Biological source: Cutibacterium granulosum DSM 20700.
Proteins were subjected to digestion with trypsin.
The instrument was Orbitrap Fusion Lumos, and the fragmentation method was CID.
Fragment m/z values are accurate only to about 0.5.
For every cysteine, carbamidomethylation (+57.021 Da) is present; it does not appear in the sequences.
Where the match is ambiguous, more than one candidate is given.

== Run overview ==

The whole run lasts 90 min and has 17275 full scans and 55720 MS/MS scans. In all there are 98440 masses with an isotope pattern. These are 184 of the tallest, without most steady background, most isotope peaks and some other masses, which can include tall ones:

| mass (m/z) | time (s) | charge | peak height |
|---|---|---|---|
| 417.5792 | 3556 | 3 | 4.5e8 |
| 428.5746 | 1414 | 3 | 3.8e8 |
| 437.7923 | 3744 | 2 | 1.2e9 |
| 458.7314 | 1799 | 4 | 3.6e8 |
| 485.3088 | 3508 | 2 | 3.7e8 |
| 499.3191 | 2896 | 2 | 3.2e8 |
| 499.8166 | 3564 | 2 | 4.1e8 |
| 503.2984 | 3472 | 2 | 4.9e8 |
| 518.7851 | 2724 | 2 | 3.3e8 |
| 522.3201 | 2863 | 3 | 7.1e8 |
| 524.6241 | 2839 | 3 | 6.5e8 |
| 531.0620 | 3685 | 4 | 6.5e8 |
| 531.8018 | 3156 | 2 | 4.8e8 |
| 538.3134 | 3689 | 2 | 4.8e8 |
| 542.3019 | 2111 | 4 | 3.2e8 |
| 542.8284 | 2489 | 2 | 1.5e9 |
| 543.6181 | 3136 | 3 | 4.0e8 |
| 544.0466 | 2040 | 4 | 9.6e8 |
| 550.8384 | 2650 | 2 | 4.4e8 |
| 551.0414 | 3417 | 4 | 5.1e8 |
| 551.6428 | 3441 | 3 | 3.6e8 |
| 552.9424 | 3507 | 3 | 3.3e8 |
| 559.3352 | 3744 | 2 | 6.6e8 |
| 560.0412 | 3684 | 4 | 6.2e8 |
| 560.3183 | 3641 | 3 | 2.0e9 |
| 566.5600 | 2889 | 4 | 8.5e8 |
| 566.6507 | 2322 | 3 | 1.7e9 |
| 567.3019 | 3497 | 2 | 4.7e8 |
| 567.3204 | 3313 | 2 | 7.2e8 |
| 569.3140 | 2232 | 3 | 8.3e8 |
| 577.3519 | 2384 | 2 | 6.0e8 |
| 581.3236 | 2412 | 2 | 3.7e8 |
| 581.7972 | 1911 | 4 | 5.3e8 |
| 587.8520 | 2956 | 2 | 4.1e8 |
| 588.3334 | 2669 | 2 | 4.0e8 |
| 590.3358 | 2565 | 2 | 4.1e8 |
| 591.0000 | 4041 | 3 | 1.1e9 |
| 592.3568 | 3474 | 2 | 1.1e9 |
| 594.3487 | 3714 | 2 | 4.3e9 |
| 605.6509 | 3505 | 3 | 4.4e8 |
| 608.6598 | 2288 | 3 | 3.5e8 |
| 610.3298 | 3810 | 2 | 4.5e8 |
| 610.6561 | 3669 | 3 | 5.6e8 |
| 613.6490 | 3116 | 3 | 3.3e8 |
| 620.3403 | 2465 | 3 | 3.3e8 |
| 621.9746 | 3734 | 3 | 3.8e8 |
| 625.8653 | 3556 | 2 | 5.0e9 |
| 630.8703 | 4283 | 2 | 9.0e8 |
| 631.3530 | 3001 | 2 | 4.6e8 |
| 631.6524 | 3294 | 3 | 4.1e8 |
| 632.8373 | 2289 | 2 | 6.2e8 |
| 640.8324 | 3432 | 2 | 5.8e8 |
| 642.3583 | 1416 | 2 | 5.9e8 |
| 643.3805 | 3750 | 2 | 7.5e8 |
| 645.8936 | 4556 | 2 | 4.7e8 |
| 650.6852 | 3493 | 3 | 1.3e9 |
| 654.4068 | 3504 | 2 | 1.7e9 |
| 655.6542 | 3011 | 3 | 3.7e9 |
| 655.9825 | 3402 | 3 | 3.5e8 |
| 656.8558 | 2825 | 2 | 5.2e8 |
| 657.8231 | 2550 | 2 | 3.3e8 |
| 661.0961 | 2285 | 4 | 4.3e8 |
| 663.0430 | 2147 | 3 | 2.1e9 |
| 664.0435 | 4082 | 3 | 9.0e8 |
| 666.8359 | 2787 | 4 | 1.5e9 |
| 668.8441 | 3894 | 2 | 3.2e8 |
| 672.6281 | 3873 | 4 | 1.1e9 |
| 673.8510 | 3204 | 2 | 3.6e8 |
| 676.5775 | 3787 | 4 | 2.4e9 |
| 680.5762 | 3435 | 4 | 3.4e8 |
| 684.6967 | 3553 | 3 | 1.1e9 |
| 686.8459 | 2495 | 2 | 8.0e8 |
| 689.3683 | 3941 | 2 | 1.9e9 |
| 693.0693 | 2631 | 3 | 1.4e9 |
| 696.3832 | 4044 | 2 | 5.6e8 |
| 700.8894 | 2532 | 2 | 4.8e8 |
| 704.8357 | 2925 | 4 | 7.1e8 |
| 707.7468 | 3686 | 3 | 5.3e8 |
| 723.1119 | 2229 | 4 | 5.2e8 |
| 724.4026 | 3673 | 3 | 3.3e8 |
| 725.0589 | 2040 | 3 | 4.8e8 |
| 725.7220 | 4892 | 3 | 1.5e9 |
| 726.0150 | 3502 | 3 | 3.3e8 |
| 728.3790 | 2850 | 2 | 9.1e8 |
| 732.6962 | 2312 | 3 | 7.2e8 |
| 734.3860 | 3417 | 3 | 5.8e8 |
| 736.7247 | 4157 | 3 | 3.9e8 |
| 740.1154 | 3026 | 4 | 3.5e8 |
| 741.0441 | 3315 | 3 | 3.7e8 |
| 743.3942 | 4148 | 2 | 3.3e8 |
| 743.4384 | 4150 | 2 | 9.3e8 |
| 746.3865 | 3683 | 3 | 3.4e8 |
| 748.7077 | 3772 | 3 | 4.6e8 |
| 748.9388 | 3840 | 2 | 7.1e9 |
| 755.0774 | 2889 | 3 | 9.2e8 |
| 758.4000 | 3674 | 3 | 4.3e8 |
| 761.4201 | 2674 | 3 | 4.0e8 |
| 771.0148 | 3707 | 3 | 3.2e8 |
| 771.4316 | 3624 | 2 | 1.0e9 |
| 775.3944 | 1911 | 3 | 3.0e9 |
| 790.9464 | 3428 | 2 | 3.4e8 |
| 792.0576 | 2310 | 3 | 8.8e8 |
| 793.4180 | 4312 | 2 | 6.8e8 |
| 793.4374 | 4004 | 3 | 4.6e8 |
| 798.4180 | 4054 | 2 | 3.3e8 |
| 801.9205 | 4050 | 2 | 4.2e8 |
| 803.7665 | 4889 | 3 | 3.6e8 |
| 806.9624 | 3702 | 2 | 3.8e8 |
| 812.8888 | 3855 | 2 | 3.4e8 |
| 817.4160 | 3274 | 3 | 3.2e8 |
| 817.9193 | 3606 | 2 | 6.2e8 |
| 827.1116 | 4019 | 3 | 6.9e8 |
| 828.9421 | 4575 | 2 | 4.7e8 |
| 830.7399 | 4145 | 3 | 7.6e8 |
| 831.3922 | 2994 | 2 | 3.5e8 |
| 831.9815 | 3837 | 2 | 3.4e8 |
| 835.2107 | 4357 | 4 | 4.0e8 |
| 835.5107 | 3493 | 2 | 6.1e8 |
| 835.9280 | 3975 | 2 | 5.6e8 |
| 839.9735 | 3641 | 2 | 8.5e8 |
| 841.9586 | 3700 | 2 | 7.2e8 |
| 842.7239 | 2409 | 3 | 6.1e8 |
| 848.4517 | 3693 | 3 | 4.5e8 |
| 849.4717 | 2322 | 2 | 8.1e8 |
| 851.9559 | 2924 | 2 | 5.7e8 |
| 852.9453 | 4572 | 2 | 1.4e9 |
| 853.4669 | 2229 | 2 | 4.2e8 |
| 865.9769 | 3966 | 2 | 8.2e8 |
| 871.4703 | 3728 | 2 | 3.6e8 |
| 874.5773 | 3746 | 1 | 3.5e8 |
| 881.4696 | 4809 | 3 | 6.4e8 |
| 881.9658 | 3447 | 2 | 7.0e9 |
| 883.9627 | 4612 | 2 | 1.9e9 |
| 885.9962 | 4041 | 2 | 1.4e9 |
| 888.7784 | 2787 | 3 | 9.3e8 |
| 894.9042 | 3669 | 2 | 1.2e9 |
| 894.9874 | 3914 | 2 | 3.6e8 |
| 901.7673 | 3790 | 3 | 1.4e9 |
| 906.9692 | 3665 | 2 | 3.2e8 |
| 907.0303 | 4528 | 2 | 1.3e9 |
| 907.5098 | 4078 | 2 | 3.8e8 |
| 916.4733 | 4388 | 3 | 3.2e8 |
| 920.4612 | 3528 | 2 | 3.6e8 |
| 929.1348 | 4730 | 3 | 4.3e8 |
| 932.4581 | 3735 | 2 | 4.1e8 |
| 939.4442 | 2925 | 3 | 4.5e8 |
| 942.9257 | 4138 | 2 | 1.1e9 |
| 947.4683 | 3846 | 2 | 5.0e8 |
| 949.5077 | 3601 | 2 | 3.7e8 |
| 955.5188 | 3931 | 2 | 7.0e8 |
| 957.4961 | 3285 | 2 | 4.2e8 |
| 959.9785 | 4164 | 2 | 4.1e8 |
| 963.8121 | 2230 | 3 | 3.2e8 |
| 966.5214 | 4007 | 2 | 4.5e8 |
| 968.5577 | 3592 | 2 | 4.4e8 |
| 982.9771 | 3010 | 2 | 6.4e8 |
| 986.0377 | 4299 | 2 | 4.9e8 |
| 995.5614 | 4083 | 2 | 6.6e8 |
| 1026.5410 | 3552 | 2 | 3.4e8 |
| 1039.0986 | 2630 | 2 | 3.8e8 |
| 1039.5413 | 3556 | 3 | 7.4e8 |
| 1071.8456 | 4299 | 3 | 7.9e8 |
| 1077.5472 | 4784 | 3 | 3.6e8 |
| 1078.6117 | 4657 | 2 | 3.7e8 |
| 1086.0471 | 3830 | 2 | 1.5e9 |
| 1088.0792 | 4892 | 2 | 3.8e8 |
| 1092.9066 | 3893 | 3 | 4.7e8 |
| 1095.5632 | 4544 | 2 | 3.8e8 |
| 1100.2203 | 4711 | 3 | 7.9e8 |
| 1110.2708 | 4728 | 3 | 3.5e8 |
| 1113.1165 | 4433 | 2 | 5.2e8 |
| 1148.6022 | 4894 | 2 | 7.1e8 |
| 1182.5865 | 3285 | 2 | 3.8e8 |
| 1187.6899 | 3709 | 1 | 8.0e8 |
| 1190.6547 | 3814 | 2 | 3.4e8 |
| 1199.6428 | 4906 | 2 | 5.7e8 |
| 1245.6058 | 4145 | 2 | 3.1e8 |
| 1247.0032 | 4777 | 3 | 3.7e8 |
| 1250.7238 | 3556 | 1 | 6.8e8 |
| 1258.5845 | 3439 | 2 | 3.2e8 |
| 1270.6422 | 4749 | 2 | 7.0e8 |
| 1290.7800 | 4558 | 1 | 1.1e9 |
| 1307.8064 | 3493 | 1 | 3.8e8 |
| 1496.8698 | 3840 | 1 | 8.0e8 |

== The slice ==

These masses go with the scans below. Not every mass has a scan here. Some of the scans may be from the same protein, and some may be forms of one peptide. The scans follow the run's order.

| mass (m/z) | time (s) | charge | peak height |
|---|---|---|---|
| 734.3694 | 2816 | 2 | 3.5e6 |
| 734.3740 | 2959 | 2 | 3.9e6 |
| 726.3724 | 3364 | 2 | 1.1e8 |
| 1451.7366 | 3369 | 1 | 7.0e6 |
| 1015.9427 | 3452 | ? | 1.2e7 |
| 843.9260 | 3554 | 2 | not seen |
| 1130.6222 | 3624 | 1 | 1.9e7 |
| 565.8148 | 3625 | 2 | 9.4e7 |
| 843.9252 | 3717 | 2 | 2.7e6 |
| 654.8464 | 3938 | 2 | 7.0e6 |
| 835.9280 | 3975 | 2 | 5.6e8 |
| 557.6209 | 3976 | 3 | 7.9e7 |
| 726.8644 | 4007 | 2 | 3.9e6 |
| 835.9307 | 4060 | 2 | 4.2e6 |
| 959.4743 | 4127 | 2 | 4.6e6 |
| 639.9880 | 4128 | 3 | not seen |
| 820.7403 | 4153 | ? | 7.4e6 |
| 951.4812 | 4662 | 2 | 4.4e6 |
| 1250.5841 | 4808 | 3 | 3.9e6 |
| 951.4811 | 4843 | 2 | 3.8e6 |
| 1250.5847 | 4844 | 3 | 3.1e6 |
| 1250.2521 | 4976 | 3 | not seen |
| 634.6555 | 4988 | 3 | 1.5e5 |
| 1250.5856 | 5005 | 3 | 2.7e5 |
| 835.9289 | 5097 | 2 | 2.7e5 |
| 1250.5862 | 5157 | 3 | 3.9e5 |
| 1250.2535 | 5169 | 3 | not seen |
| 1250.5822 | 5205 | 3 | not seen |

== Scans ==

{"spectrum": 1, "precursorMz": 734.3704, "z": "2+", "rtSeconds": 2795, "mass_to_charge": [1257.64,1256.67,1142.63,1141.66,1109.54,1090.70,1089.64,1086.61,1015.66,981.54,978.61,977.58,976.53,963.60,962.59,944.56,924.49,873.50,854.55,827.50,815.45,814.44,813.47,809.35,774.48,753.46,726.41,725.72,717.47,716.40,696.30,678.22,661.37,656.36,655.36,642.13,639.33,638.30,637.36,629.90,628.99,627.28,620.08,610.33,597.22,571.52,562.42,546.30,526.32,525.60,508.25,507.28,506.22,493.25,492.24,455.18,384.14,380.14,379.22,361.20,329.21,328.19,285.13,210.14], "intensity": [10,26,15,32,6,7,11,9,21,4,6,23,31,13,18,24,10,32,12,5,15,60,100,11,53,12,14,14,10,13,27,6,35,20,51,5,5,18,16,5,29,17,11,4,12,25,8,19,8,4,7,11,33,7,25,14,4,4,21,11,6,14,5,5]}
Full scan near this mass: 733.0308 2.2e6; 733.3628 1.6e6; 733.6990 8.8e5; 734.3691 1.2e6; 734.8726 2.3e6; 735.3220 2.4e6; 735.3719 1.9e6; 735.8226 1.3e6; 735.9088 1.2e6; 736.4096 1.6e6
Call: NTYIYPPLPSM[Oxidation]R
Confidence in the match: 99%
Other candidates: none
Peaks accounted for:
813.47,y7
814.44,y7 isotope
655.36,b5
506.22,y4
976.53,y8
492.24,b4
944.56,b8-H2O
977.58,y8 isotope
379.22,b3
656.36,b5 isotope
962.59,b8
638.30,b5-NH3
627.28,a5 or y10^2
637.36,b5-H2O
725.72,p-H2O^2
716.40,y6
963.60,b8 isotope
507.28,y4 isotope
361.20,b3-H2O
1089.64,y9
493.25,b4 isotope
1090.70,y9 isotope
639.33,b5-NH3 isotope
380.14,b3 isotope

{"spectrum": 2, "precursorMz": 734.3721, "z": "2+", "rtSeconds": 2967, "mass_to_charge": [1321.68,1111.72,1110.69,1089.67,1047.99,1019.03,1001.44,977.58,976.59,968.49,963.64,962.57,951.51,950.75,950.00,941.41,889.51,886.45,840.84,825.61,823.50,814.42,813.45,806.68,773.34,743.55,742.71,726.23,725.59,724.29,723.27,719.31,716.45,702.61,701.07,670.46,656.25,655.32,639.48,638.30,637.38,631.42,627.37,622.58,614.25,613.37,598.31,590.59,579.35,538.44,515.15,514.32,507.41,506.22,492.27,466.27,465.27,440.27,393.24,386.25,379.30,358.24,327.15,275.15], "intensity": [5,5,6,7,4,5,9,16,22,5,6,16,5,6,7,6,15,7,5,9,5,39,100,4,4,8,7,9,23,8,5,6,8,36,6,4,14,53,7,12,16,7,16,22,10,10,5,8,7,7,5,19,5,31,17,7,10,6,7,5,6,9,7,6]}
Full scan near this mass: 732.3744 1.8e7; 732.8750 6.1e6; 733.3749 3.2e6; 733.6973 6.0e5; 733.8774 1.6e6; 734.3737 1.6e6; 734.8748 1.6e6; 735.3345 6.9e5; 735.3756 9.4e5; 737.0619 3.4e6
The same precursor as scan 1, but 3 min later. Recurring here: scan 1's b4, b5, b8, y4, y6, y7, y8 and y9.
Call: NTYIYPPLPSM[Oxidation]R
Confidence in the match: 90%
Other candidates: none
Peaks accounted for:
813.45,y7
655.32,b5
814.42,y7 isotope
506.22,y4
725.59,p-H2O^2
976.59,y8
492.27,b4
637.38,b5-H2O
977.58,y8 isotope
962.57,b8
627.37,a5
656.25,b5 isotope
716.45,y6
1089.67,y9
379.30,b3
963.64,b8 isotope
507.41,y4 isotope

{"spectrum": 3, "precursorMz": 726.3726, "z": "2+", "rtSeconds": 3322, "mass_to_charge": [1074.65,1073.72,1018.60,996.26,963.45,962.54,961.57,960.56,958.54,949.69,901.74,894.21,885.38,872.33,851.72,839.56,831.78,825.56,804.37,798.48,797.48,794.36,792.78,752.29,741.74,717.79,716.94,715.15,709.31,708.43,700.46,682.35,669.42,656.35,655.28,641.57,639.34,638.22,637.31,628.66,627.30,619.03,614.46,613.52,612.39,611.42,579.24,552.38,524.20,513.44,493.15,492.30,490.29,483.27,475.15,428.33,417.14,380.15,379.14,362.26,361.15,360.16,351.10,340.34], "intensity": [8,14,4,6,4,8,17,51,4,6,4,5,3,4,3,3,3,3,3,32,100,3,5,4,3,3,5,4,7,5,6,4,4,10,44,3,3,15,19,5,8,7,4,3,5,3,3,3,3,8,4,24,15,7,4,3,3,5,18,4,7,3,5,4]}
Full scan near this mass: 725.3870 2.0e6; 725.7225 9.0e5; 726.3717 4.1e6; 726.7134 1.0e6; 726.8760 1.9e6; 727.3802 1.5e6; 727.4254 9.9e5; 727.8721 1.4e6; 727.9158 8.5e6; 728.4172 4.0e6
Compared with scan 1, this peptide measures about 16.00 Da lighter. Recurring here: that scan's b3, b4, b5 and b8. Moved by the same mass: scan 1's y4 to 490.29, y6 to 700.46, y7 to 797.48, y8 to 960.56, y9 to 1073.72.
Call: NTYIYPPLPSMR
Confidence in the match: 99%
Other candidates: none
Peaks accounted for:
797.48,y7
960.56,y8
655.28,b5
798.48,y7 isotope
492.30,b4
637.31,b5-H2O
379.14,b3
961.57,y8 isotope
490.29,y4
1073.72,y9
656.35,b5 isotope
962.54,b8
1074.65,y9 isotope
627.30,a5
361.15,b3-H2O
700.46,y6
380.15,b3 isotope
493.15,b4 isotope
682.35,y6-H2O
963.45,b8 isotope

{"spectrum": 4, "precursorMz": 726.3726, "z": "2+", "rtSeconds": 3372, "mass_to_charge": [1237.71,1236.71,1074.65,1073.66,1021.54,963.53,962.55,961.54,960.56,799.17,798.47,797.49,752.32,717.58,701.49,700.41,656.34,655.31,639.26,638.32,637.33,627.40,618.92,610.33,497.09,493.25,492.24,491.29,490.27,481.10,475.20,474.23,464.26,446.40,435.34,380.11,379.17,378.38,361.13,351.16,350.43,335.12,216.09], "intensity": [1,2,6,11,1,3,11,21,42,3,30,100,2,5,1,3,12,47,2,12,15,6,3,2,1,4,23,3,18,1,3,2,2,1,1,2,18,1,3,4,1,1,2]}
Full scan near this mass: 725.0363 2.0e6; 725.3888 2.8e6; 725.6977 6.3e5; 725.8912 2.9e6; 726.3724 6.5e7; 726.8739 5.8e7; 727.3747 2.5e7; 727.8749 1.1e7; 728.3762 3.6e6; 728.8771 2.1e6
The same precursor as scan 3. The peaks in common include scan 3's b4, b5, b8, y4, y6, y7, y8 and y9.
Call: NTYIYPPLPSMR
Confidence in the match: 99%
Other candidates: none
Peaks accounted for:
797.49,y7
655.31,b5
960.56,y8
798.47,y7 isotope
492.24,b4
961.54,y8 isotope
490.27,y4
379.17,b3
637.33,b5-H2O
656.34,b5 isotope
962.55,b8
1073.66,y9
627.40,a5
1074.65,y9 isotope
717.58,p-H2O^2
493.25,b4 isotope
351.16,a3
491.29,y4 isotope
700.41,y6
963.53,b8 isotope
618.92,y10^2
361.13,b3-H2O
475.20,b4-NH3
1236.71,y10
474.23,b4-H2O
216.09,b2
380.11,b3 isotope
701.49,y6 isotope
1237.71,y10 isotope

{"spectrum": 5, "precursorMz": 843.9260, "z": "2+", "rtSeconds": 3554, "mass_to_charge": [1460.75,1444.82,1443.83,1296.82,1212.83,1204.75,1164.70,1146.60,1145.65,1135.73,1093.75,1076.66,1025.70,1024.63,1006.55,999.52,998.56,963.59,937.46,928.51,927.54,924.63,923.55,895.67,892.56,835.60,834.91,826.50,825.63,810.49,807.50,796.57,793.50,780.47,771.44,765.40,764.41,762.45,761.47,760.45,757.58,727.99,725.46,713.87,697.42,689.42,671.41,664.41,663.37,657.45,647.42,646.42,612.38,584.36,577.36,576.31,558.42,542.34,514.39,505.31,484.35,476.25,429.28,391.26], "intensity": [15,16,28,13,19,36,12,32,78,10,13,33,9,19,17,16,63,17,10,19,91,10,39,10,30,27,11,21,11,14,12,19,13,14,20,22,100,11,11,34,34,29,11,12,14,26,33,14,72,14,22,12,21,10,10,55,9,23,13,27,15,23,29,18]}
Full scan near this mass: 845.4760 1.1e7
Call: IISDIFAYTSANM[Oxidation]PK
Confidence in the match: 99%
Other candidates: none
Peaks accounted for:
764.41,y7
927.54,y8
1145.65,y10
663.37,y6
998.56,y9
576.31,y5
923.55,b8
760.45,b7
671.41,b6-H2O
1146.60,y10 isotope
429.28,b4
1443.83,b13
505.31,y4
689.42,b6
542.34,b5
765.40,y7 isotope
928.51,y8 isotope
1024.63,b9
391.26,y3
1006.55,b9-H2O
999.52,y9 isotope
1444.82,b13 isotope
1460.75,y13
664.41,y6 isotope
514.39,a5
1296.82,b12
1164.70,b11-H2O
834.91,p-H2O^2
761.47,b7 isotope
577.36,y5 isotope
924.63,b8 isotope
558.42,y5-H2O
1025.70,b9 isotope

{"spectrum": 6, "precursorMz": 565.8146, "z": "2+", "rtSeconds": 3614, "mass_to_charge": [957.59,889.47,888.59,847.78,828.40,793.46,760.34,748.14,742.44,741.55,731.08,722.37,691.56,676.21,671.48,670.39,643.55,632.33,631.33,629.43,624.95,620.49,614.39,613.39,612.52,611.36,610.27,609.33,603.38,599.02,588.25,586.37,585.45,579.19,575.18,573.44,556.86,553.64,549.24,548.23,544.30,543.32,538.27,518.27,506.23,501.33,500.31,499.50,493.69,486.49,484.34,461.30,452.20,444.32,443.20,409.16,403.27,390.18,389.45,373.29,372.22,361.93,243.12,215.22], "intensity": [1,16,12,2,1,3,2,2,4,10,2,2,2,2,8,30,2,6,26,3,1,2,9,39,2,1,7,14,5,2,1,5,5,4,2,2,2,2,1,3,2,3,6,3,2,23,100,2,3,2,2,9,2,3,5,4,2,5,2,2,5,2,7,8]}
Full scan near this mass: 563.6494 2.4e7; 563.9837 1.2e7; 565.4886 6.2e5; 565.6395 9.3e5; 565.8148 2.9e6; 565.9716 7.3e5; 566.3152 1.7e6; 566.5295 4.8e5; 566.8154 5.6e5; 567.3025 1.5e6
Call: ELFAGIPLDR
Confidence in the match: 99%
Other candidates: none
Peaks accounted for:
500.31,y4
613.39,y5
670.39,y6
631.33,b6
888.59,y8
741.55,y7
614.39,y5 isotope
461.30,b4
215.22,a2
671.48,y6 isotope
243.12,b2
632.33,b6 isotope
603.38,a6
372.22,b3-H2O
443.20,b4-H2O
390.18,b3
742.44,y7 isotope
518.27,b5
556.86,p-H2O^2
403.27,y3

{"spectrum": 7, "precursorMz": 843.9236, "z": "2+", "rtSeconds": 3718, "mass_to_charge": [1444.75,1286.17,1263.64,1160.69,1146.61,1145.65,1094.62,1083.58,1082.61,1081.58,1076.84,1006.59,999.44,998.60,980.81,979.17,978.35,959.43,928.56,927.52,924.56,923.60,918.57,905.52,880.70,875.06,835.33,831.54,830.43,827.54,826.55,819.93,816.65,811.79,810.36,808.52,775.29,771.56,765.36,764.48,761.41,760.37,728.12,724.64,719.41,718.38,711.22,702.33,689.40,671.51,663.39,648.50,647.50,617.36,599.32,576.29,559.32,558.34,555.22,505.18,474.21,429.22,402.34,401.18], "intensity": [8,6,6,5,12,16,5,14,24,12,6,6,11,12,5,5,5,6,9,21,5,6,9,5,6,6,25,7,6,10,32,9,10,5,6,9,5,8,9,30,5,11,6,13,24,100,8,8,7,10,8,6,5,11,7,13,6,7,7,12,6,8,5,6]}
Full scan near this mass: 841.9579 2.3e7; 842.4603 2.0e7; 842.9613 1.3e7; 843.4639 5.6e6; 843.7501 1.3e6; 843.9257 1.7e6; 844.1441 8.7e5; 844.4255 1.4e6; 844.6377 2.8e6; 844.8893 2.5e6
Same precursor as scan 5, but 3 min later. Recurring here: that scan's b8, y4, y5, y6, y7, y8, y9 and y10.
Call: IISDIFAYTSANM[Oxidation]PK
Confidence in the match: 99%
Other candidates: none
Peaks accounted for:
764.48,y7
835.33,p-H2O^2
927.52,y8
1145.65,y10
576.29,y5
998.60,y9
505.18,y4
1146.61,y10 isotope
760.37,b7
671.51,b6-H2O
928.56,y8 isotope
765.36,y7 isotope
429.22,b4
663.39,y6
689.40,b6
558.34,y5-H2O
401.18,a4
923.60,b8
1006.59,b9-H2O
761.41,b7 isotope
905.52,b8-H2O

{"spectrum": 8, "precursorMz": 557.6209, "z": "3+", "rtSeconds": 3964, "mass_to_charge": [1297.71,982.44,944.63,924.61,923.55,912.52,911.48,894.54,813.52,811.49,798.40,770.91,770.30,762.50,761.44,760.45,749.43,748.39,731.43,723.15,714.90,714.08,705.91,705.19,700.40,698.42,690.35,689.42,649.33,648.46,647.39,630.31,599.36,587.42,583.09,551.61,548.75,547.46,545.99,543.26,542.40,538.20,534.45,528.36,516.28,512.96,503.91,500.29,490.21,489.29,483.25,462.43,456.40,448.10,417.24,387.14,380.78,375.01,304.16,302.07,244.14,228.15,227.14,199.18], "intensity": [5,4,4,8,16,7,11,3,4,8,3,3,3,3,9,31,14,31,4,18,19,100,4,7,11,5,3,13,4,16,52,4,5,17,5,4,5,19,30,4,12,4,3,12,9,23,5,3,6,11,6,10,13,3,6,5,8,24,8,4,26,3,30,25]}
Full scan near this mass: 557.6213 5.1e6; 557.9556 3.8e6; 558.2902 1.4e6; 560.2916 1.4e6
Relative to scan 7, this peptide measures about 15.99 Da lighter. Recurring here: that scan's b6, b7 and b8. Moved by the same mass: scan 7's y4 to 489.29, y6 to 647.39, y7 to 748.39, y8 to 911.48, y9 to 982.44.
Call: IISDIFAYTSANMPK
Confidence in the match: 99%
Other candidates: none
Peaks accounted for:
714.08,y13-H2O^2 or b13^2
647.39,y6
760.45,b7
748.39,y7
227.14,b2 or y2-NH3
244.14,y2
199.18,a2
375.01,y7^2
512.96,b9^2
547.46,b10-H2O^2
723.15,y13^2
923.55,b8
648.46,y6 isotope
749.43,y7 isotope
689.42,b6
456.40,y8^2
542.40,b5
489.29,y4
911.48,y8
462.43,b8^2
761.44,b7 isotope
380.78,b7^2
924.61,b8 isotope
912.52,y8 isotope
503.91,b9-H2O^2
982.44,y9
630.31,y6-NH3
690.35,b6 isotope

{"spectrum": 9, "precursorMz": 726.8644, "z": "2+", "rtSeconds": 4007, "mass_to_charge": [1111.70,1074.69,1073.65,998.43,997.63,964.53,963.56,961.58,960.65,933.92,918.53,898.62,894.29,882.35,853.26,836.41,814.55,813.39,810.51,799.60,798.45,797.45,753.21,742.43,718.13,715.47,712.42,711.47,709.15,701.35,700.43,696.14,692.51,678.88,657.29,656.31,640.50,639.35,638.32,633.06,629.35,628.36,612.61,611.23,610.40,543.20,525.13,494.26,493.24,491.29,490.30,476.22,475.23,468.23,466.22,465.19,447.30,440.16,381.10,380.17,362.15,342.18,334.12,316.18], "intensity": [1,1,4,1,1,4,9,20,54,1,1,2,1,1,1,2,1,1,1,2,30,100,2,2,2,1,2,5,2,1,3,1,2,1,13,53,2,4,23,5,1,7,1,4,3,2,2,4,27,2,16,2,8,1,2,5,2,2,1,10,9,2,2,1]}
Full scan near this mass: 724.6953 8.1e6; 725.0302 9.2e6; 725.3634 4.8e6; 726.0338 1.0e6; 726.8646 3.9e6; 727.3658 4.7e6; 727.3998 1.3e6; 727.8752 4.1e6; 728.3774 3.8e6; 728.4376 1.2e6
Relative to scan 3, the neutral mass is about 0.98 Da heavier. The peaks in common include scan 3's y4, y6, y7, y8 and y9.
Call: N[Deamidated]TYIYPPLPSMR
Confidence in the match: 85%
Other candidates: none
Peaks accounted for:
797.45,y7
960.65,y8
656.31,b5
798.45,y7 isotope
493.24,b4
638.32,b5-H2O
961.58,y8 isotope
490.30,y4
657.29,b5 isotope
380.17,b3
963.56,b8
362.15,b3-H2O
475.23,b4-H2O
628.36,a5
465.19,a4
494.26,b4 isotope
1073.65,y9
964.53,b8 isotope
700.43,y6
491.29,y4 isotope
1074.69,y9 isotope
381.10,b3 isotope
701.35,y6 isotope

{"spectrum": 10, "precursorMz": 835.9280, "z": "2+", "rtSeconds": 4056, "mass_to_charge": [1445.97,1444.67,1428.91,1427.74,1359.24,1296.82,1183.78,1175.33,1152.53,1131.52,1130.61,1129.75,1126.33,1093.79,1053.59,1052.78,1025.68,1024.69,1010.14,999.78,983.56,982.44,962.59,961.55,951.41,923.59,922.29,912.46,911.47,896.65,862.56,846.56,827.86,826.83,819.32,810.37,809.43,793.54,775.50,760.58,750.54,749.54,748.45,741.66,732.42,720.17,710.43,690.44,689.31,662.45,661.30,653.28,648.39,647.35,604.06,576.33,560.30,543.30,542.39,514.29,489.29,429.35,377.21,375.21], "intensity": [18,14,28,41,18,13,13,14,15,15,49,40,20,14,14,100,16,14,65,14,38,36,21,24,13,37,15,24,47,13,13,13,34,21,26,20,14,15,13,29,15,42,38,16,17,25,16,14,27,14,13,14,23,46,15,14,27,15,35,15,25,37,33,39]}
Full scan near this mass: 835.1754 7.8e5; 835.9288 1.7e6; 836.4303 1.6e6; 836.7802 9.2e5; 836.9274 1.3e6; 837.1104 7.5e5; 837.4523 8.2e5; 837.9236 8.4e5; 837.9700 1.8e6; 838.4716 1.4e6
The same neutral mass as scan 8, in a different charge state, but 2 min later. The peaks in common include that scan's b6, b7, b8, y4, y6, y7, y8 and y9.
Call: IISDIFAYTSANMPK
Confidence in the match: 99%
Other candidates: none
Peaks accounted for:
911.47,y8
647.35,y6
1427.74,b13
1129.75,y10
375.21,y3
748.45,y7
923.59,b8
429.35,b4
982.44,y9
542.39,b5
760.58,b7
1428.91,b13 isotope
689.31,b6
560.30,y5
489.29,y4
912.46,y8 isotope
648.39,y6 isotope
826.83,p-H2O^2
514.29,a5
690.44,b6 isotope
1024.69,b9
1444.67,y13
1296.82,b12

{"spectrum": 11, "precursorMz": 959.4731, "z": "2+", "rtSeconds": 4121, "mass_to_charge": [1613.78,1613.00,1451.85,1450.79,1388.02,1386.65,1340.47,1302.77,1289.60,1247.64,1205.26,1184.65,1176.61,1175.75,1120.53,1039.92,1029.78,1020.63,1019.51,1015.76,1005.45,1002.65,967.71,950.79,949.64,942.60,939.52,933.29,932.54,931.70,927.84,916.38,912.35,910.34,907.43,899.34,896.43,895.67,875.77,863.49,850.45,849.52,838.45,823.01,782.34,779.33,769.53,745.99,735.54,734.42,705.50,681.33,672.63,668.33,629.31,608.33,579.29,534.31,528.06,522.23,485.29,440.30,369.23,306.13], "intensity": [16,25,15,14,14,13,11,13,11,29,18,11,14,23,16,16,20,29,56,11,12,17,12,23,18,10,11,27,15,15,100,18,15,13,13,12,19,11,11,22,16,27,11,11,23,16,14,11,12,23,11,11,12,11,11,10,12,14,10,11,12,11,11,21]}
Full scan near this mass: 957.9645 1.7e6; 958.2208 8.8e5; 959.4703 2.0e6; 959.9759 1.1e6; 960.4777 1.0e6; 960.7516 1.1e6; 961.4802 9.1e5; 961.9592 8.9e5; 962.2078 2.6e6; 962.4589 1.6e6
Call: VPGDVGM[Oxidation]AGVAVDSILDMR
Confidence in the match: 99%
Other candidates: none
Peaks accounted for:
1019.51,y9
1020.63,y9 isotope
849.52,y7
1613.00,b17
734.42,y6
950.79,p-H2O^2
782.34,b9-H2O
1175.75,y11
306.13,y2
1002.65,y9-NH3
850.45,y7 isotope
1451.85,y14 isotope
1450.79,y14
1176.61,y11 isotope
534.31,y4
910.34,y18^2
899.34,b10
735.54,y6 isotope
629.31,y5-H2O
440.30,a5
369.23,b4
1184.65,b13

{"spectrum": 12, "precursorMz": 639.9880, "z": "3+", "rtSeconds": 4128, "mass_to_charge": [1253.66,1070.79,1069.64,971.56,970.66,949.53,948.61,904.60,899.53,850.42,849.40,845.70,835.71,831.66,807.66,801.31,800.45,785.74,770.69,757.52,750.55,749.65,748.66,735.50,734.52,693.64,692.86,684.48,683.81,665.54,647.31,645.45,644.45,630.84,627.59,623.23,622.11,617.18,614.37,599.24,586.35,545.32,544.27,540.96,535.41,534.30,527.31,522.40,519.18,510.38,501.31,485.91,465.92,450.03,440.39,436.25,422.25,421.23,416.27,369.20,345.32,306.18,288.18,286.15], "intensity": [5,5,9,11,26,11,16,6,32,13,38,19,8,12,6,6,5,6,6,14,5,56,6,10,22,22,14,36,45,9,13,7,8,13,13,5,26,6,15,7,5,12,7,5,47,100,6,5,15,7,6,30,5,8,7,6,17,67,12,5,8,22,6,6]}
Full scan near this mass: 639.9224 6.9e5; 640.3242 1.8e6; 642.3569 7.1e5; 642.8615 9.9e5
The same neutral mass as scan 11, in a different charge state and at about the same time. Shared peaks include scan 11's b4, b10, y2, y4, y6 and y7.
Call: VPGDVGM[Oxidation]AGVAVDSILDMR
Confidence in the match: 99%
Other candidates: none
Peaks accounted for:
534.30,y4
421.23,y3
749.65,b16^2
683.81,b15-H2O^2
849.40,y7
899.53,b10
485.91,b11^2
970.66,b11
734.52,y6
306.18,y2
422.25,y3 isotope
948.61,y8
692.86,b15^2
647.31,y5
627.59,b14-H2O^2
850.42,y7 isotope
949.53,y8 isotope
971.56,b11 isotope
735.50,y6 isotope
1069.64,b12
510.38,y9^2
288.18,y2-H2O
501.31,y9-H2O^2
800.45,b9
1070.79,b12 isotope
369.20,b4
1253.66,b14-H2O

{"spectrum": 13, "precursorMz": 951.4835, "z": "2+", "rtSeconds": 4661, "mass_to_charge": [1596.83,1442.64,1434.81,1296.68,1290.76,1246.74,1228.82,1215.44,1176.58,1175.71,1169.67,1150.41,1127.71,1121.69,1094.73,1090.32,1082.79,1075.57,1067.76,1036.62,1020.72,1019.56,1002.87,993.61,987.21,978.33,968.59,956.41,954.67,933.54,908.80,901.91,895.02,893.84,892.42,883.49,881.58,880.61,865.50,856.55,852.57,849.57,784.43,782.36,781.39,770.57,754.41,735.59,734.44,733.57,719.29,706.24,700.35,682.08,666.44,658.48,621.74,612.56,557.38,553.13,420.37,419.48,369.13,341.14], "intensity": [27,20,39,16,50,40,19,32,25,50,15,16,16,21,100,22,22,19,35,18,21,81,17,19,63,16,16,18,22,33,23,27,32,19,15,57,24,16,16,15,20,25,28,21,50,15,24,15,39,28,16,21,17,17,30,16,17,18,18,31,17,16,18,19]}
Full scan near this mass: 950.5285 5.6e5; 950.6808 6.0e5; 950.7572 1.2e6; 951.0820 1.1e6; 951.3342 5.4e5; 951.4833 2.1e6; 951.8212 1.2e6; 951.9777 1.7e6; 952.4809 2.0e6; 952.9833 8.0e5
Compared with scan 11, the neutral mass is about 15.98 Da lighter. The peaks in common include scan 11's b4, y6, y7, y9 and y11. Shifted by that mass, divided by the ion's charge: scan 11's b10 to 883.49, b17 to 1596.83, y14 to 1434.81, y18^2 to 901.91.
Call: VPGDVGMAGVAVDSILDMR
Confidence in the match: 90%
Other candidates: none
Peaks accounted for:
1019.56,y9
883.49,b10
1175.71,y11
1246.74,y12
734.44,y6
1434.81,y14
784.43,b9
1596.83,b17
901.91,y18^2
849.57,y7
1176.58,y11 isotope
954.67,b11
1020.72,y9 isotope
369.13,b4
865.50,b10-H2O
735.59,y6 isotope

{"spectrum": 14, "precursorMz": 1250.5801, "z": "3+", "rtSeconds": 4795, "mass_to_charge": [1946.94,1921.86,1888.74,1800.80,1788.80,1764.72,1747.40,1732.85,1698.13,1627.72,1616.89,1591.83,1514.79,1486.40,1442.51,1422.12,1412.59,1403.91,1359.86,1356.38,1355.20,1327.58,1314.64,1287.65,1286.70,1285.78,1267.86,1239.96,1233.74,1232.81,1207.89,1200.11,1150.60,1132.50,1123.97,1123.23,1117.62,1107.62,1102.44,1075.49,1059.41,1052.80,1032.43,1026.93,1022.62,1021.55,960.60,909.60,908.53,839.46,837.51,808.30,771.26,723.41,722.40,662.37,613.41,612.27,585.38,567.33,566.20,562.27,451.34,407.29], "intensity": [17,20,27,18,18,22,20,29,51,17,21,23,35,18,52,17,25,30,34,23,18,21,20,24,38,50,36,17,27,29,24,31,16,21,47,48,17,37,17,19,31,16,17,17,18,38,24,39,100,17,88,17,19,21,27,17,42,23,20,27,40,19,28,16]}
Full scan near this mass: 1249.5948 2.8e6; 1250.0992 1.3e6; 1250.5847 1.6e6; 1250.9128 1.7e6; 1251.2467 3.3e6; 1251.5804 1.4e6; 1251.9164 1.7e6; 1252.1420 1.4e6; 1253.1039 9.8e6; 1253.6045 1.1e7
Call: WN[Deamidated]SISISGYHMQEAGATADIEMAYTLADGVDYIR
Confidence in the match: 40%
Other candidates: WNSISISGYHMQ[Deamidated]EAGATADIEMAYTLADGVDYIR (25%); WNSISISGYHMQEAGATADIEMAYTLADGVDYIR via the M+1 peak (5%)
Peaks accounted for (top candidate):
908.53,y8
837.51,y7
1285.78,y11
1123.23,b21-H2O^2
566.20,y4
909.60,y8 isotope
1286.70,y11 isotope
1021.55,y9
1514.79,b28^2
451.34,y3
722.40,y6
1356.38,b25-H2O^2
1616.89,y14
1314.64,b24^2
1022.62,y9 isotope
1788.80,b33^2
1422.12,b26^2
1150.60,y32^3

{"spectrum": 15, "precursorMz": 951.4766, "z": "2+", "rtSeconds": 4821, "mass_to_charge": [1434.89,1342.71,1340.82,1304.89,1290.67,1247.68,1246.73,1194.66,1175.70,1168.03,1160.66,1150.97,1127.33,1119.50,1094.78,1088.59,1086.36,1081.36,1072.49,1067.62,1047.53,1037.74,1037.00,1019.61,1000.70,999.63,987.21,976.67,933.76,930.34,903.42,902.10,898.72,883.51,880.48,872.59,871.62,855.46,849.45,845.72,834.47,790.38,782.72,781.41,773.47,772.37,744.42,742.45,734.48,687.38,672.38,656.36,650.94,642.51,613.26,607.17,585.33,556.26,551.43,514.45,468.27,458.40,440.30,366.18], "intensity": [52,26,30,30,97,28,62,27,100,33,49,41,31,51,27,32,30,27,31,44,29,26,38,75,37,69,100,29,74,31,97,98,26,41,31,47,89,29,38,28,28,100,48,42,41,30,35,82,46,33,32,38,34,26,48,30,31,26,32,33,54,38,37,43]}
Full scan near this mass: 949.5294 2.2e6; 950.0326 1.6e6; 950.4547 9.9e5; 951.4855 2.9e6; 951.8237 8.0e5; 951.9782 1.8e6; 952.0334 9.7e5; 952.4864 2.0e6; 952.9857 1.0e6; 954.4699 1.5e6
Same precursor as scan 13, but 3 min later. The peaks in common include scan 13's b10, y6, y7, y9, y11, y12, y14 and y18^2.
Call: VPGDVGMAGVAVDSILDMR
Confidence in the match: 90%
Other candidates: none
Peaks accounted for:
1175.70,y11
902.10,y18^2
1019.61,y9
1246.73,y12
468.27,b5
1434.89,y14
734.48,y6
883.51,b10
656.36,b7
849.45,y7
1340.82,a15
1247.68,y12 isotope

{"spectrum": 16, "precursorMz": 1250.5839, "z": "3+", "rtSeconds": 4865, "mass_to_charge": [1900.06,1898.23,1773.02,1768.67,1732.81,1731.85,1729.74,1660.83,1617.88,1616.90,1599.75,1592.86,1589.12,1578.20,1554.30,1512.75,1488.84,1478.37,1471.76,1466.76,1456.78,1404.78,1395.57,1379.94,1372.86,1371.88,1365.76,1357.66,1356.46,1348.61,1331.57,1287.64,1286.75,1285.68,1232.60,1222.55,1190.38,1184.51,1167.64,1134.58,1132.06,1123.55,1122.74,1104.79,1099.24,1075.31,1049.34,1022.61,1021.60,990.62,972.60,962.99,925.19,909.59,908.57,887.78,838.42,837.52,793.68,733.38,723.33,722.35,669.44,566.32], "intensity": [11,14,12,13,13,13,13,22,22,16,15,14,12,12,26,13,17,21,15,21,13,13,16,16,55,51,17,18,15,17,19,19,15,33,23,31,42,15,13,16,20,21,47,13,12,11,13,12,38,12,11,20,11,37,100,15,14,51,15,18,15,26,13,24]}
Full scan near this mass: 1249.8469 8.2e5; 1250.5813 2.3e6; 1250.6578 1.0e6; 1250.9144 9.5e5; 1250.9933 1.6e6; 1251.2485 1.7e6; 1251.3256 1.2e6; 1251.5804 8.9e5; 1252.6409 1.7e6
Call: WNSISISGYHMQEAGATADIEMAYTLADGVDYIR via the M+1 peak
Confidence in the match: 85%
Other candidates: none
Peaks accounted for:
908.57,y8
837.52,y7
1122.74,y10
1021.60,y9
909.59,y8 isotope
1285.68,y11
722.35,y6
566.32,y4
1232.60,b23^2
1123.55,y10 isotope
1616.90,y14
1286.75,y11 isotope
723.33,y6 isotope
1599.75,y14-NH3
838.42,y7 isotope
1729.74,y15
1404.78,b12
1456.78,b27^2
1773.02,y33-H2O^2
1022.61,y9 isotope
990.62,b9-H2O

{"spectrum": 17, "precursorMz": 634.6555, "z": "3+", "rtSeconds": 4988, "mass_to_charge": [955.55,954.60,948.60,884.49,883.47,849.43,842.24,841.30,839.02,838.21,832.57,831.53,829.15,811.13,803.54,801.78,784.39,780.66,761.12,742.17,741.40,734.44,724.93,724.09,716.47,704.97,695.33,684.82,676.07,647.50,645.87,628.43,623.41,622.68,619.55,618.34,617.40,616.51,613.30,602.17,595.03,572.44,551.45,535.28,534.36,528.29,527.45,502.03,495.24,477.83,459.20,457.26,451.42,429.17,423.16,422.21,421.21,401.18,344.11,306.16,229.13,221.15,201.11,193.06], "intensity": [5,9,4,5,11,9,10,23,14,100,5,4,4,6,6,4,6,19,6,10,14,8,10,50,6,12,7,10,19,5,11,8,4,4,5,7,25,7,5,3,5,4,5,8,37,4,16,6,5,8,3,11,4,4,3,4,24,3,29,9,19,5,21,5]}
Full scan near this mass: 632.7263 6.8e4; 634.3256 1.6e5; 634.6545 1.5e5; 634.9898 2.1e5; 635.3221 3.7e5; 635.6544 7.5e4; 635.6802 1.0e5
Same neutral mass as scan 15, in a different charge state, but 3 min later. Shared peaks include that scan's b10, y6 and y7.
Call: VPGDVGMAGVAVDSILDMR
Confidence in the match: 99%
Other candidates: none
Peaks accounted for:
534.36,y4
421.21,y3
676.07,b15-H2O^2
527.45,b12^2
741.40,b16^2
883.47,b10
684.82,b15^2
954.60,b11
849.43,y7
306.16,y2
477.83,b11^2
734.44,y6
535.28,y4 isotope
716.47,y6-H2O
784.39,b9
647.50,y5
955.55,b11 isotope
884.49,b10 isotope
948.60,y8
422.21,y3 isotope

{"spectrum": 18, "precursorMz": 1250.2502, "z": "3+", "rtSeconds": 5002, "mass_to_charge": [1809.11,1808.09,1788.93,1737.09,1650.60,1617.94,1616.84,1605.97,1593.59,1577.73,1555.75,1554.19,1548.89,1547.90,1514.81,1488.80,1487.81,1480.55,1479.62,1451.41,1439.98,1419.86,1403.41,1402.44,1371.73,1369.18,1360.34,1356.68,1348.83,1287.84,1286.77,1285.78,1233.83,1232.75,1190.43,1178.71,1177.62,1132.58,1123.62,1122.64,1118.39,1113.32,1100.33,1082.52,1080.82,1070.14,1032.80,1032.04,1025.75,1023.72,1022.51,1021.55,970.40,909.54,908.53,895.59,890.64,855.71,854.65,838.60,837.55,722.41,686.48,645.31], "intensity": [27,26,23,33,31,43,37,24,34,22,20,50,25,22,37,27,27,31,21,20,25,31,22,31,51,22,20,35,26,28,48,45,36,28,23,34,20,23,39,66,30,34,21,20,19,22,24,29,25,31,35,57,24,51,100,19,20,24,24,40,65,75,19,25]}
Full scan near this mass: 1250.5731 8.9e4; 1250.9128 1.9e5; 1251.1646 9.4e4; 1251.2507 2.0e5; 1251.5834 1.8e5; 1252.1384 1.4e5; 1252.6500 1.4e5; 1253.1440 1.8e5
Call: WNSISISGYHMQEAGATADIEMAYTLADGVDYIR
Confidence in the match: 90%
Other candidates: none
Peaks accounted for:
908.53,y8
722.41,y6
1122.64,y10
837.55,y7
1021.55,y9
909.54,y8 isotope
1285.78,y11
1617.94,y14 isotope
838.60,y7 isotope
1123.62,y10 isotope
1616.84,y14
1022.51,y9 isotope
1356.68,y12
1232.75,b23^2
1487.81,y13
1488.80,y13 isotope

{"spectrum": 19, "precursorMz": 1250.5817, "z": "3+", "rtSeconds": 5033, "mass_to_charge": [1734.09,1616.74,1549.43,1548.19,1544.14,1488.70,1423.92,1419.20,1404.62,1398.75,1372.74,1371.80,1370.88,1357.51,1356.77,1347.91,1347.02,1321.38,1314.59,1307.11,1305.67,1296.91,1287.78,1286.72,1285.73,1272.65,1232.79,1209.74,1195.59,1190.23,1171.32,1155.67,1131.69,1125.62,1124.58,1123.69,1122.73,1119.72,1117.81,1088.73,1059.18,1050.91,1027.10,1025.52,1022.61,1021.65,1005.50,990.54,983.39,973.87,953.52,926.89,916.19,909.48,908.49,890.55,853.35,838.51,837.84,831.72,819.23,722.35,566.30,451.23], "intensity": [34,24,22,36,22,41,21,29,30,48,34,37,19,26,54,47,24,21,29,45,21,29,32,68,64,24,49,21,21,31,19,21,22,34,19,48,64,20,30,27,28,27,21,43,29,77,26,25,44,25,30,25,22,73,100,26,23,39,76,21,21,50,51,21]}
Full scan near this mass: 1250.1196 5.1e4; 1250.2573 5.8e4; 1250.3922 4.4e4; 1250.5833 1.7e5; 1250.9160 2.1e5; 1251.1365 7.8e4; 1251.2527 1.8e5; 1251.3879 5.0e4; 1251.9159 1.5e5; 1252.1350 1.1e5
Call: WNSISISGYHMQEAGATADIEMAYTLADGVDYIR via the M+1 peak
Confidence in the match: 50%
Other candidates: WN[Deamidated]SISISGYHMQEAGATADIEMAYTLADGVDYIR (15%); WNSISISGYHMQ[Deamidated]EAGATADIEMAYTLADGVDYIR (15%)
Peaks accounted for (top candidate):
908.49,y8
1021.65,y9
909.48,y8 isotope
1122.73,y10
1285.73,y11
1356.77,y12
566.30,y4
722.35,y6
1232.79,b23^2
1123.69,y10 isotope
1404.62,b12
1022.61,y9 isotope
890.55,y8-H2O
990.54,b9-H2O
1616.74,y14
1131.69,b21^2
831.72,b15^2
451.23,y3

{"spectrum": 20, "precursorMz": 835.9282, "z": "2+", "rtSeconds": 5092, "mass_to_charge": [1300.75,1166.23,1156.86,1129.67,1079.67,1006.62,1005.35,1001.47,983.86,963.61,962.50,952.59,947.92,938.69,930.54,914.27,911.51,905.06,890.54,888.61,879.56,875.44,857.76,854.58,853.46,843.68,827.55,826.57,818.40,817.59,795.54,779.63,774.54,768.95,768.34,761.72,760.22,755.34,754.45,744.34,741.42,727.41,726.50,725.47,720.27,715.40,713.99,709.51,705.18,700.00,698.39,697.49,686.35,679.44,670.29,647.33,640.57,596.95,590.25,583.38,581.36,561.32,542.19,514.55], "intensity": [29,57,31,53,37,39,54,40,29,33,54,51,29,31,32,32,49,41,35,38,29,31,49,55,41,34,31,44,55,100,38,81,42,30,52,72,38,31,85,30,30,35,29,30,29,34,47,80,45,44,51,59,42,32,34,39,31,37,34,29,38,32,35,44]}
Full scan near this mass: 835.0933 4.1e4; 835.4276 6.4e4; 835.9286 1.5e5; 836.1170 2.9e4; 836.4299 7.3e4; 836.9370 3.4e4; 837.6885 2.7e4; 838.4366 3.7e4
The same precursor as scan 10, but 17 min later. The peaks in common include that scan's y6, y8 and y10.
Call: IISDIFAYTSANMPK
Confidence in the match: 90%
Other candidates: none
Peaks accounted for:
779.63,y14^2
1129.67,y10
911.51,y8
647.33,y6
542.19,b5 or y5-H2O
679.44,y12^2

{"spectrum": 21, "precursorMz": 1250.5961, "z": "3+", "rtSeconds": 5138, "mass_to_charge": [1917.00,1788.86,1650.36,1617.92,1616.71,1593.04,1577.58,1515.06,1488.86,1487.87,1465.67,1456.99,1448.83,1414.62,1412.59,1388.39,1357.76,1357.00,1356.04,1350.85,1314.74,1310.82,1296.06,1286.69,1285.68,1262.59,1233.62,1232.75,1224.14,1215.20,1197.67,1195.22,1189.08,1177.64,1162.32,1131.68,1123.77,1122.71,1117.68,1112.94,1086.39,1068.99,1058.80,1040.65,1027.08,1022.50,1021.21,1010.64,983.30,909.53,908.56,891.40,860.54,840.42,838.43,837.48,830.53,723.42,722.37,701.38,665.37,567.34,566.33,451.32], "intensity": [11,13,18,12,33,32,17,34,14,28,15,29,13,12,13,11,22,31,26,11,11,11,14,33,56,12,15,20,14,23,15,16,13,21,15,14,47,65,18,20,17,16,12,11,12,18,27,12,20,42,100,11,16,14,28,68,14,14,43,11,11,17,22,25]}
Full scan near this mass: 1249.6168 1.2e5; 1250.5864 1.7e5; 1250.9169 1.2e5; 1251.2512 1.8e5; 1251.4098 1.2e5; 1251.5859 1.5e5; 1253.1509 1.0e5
Call: WNSISISGYHMQEAGATADIEMAYTLADGVDYIR via the M+1 peak
Confidence in the match: 40%
Other candidates: WNSISISGYHMQ[Deamidated]EAGATADIEMAYTLADGVDYIR (30%); WN[Deamidated]SISISGYHMQEAGATADIEMAYTLADGVDYIR (20%)
Either deamidation, or the instrument picked a heavier isotope.
Peaks accounted for (top candidate):
908.56,y8
837.48,y7
1122.71,y10
1285.68,y11
1123.77,y10 isotope
722.37,y6
909.53,y8 isotope
1616.71,y14
1286.69,y11 isotope
1357.00,y12
1456.99,b27^2
1487.87,y13
838.43,y7 isotope
451.32,y3
566.33,y4
1232.75,b23^2
1117.68,a10
723.42,y6 isotope
1488.86,y13 isotope
1131.68,b21^2
1010.64,b19^2
665.37,y5
701.38,b6
891.40,y8-NH3

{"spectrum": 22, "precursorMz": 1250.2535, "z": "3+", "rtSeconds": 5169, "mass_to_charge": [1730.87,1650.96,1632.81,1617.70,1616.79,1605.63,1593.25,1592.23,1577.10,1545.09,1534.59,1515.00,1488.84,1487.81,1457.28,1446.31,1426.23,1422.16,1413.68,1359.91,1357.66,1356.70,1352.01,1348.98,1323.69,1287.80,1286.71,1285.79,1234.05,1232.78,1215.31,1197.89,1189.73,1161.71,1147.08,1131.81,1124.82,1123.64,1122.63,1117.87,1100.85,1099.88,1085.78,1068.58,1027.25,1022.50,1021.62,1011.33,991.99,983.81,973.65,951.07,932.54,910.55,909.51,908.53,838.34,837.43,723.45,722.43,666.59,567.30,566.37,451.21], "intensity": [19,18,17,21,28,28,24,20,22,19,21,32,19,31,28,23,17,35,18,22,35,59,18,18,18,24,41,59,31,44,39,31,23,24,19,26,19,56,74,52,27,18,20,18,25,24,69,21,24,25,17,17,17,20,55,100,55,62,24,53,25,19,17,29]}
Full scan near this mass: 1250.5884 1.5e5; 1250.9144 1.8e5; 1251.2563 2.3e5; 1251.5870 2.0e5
The same precursor as scan 18, but 3 min later. The peaks in common include scan 18's y7, y8, y9, y10, y11, y12, y13 and y14.
Call: WNSISISGYHMQEAGATADIEMAYTLADGVDYIR
Confidence in the match: 90%
Other candidates: none
Peaks accounted for:
908.53,y8
1122.63,y10
1021.62,y9
837.43,y7
1285.79,y11
1356.70,y12
1123.64,y10 isotope
909.51,y8 isotope
722.43,y6
1232.78,b23^2
1286.71,y11 isotope
1357.66,y12 isotope
1487.81,y13
451.21,y3
1616.79,y14
1131.81,b21^2
1022.50,y9 isotope
723.45,y6 isotope
1617.70,y14 isotope
1592.23,b30^2
1488.84,y13 isotope
566.37,y4

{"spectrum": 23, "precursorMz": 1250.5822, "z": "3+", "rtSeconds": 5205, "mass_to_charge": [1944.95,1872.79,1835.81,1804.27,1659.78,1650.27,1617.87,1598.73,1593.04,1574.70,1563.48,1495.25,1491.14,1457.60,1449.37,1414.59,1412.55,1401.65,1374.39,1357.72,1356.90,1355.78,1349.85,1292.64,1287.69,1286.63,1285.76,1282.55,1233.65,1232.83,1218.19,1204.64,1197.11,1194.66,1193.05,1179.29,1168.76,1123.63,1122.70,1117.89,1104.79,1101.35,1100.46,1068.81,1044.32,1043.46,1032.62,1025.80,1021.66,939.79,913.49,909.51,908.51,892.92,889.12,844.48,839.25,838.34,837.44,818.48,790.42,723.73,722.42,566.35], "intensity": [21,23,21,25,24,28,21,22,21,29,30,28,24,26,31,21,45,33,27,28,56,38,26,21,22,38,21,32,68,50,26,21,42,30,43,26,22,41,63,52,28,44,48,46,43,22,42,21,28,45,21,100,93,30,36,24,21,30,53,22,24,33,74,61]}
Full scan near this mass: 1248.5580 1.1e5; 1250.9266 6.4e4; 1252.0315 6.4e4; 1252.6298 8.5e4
Call: WNSISISGYHMQEAGATADIEMAYTLADGVDYIR via the M+1 peak
Confidence in the match: 55%
Other candidates: WN[Deamidated]SISISGYHMQEAGATADIEMAYTLADGVDYIR (15%); WNSISISGYHMQ[Deamidated]EAGATADIEMAYTLADGVDYIR (5%)
Peaks accounted for (top candidate):
908.51,y8
722.42,y6
1122.70,y10
566.35,y4
1356.90,y12
837.44,y7
1232.83,b23^2
1044.32,y19^2
1197.11,b22^2
1123.63,y10 isotope
1355.78,b25-H2O^2
838.34,y7 isotope
1021.66,y9
1357.72,y12 isotope
1598.73,y14-H2O
1285.76,y11

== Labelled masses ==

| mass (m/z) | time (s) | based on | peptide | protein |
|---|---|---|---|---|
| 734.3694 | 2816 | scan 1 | NTYIYPPLPSM[Oxidation]R | methylmalonyl-CoA mutase (U1GFN7) |
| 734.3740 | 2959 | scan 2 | NTYIYPPLPSM[Oxidation]R | methylmalonyl-CoA mutase (U1GFN7) |
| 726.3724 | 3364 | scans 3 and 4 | NTYIYPPLPSMR | methylmalonyl-CoA mutase (U1GFN7) |
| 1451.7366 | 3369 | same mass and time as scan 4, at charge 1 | NTYIYPPLPSMR | methylmalonyl-CoA mutase (U1GFN7) |
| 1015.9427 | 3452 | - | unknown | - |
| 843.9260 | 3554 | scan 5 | IISDIFAYTSANM[Oxidation]PK | methylmalonyl-CoA mutase (U1GFN7) |
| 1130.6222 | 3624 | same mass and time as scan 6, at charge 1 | ELFAGIPLDR | methylmalonyl-CoA mutase (U1GFN7) |
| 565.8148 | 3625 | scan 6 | ELFAGIPLDR | methylmalonyl-CoA mutase (U1GFN7) |
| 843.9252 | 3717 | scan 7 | IISDIFAYTSANM[Oxidation]PK | methylmalonyl-CoA mutase (U1GFN7) |
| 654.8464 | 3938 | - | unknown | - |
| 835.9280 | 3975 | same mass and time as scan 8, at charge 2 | IISDIFAYTSANMPK | methylmalonyl-CoA mutase (U1GFN7) |
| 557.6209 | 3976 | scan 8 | IISDIFAYTSANMPK | methylmalonyl-CoA mutase (U1GFN7) |
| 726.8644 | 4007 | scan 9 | N[Deamidated]TYIYPPLPSMR | methylmalonyl-CoA mutase (U1GFN7) |
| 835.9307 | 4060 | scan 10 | IISDIFAYTSANMPK | methylmalonyl-CoA mutase (U1GFN7) |
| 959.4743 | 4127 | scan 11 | VPGDVGM[Oxidation]AGVAVDSILDMR | methylmalonyl-CoA mutase (U1GFN7) |
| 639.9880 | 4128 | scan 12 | VPGDVGM[Oxidation]AGVAVDSILDMR | methylmalonyl-CoA mutase (U1GFN7) |
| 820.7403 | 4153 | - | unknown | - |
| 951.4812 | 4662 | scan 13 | VPGDVGMAGVAVDSILDMR | methylmalonyl-CoA mutase (U1GFN7) |
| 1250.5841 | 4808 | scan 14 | WN[Deamidated]SISISGYHMQEAGATADIEMAYTLADGVDYIR (only a guess) | methylmalonyl-CoA mutase (U1GFN7), if the peptide is right |
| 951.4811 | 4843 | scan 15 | VPGDVGMAGVAVDSILDMR | methylmalonyl-CoA mutase (U1GFN7) |
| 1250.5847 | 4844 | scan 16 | WNSISISGYHMQEAGATADIEMAYTLADGVDYIR via the M+1 peak | methylmalonyl-CoA mutase (U1GFN7) |
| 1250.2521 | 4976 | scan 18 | WNSISISGYHMQEAGATADIEMAYTLADGVDYIR | methylmalonyl-CoA mutase (U1GFN7) |
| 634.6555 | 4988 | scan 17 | VPGDVGMAGVAVDSILDMR | methylmalonyl-CoA mutase (U1GFN7) |
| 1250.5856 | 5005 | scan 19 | WNSISISGYHMQEAGATADIEMAYTLADGVDYIR via the M+1 peak (uncertain) | methylmalonyl-CoA mutase (U1GFN7), if the peptide is right |
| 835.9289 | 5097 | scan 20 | IISDIFAYTSANMPK | methylmalonyl-CoA mutase (U1GFN7) |
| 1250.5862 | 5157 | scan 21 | WNSISISGYHMQEAGATADIEMAYTLADGVDYIR via the M+1 peak (uncertain) | methylmalonyl-CoA mutase (U1GFN7) |
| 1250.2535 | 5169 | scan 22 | WNSISISGYHMQEAGATADIEMAYTLADGVDYIR | methylmalonyl-CoA mutase (U1GFN7) |
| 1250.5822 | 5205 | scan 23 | WNSISISGYHMQEAGATADIEMAYTLADGVDYIR via the M+1 peak (uncertain) | methylmalonyl-CoA mutase (U1GFN7), if the peptide is right |

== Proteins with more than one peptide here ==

- Scans 1, 2, 3, 4, 5, 6, 7, 8, 9, 10, 11, 12, 13, 15, 16, 17, 18, 20, 21 and 22: 5 peptides of methylmalonyl-CoA mutase (H641_07687, U1GFN7). These scans cover residues 132-160 and 208-268 of its 729 residues. Scans 14, 19 and 23 may belong here too.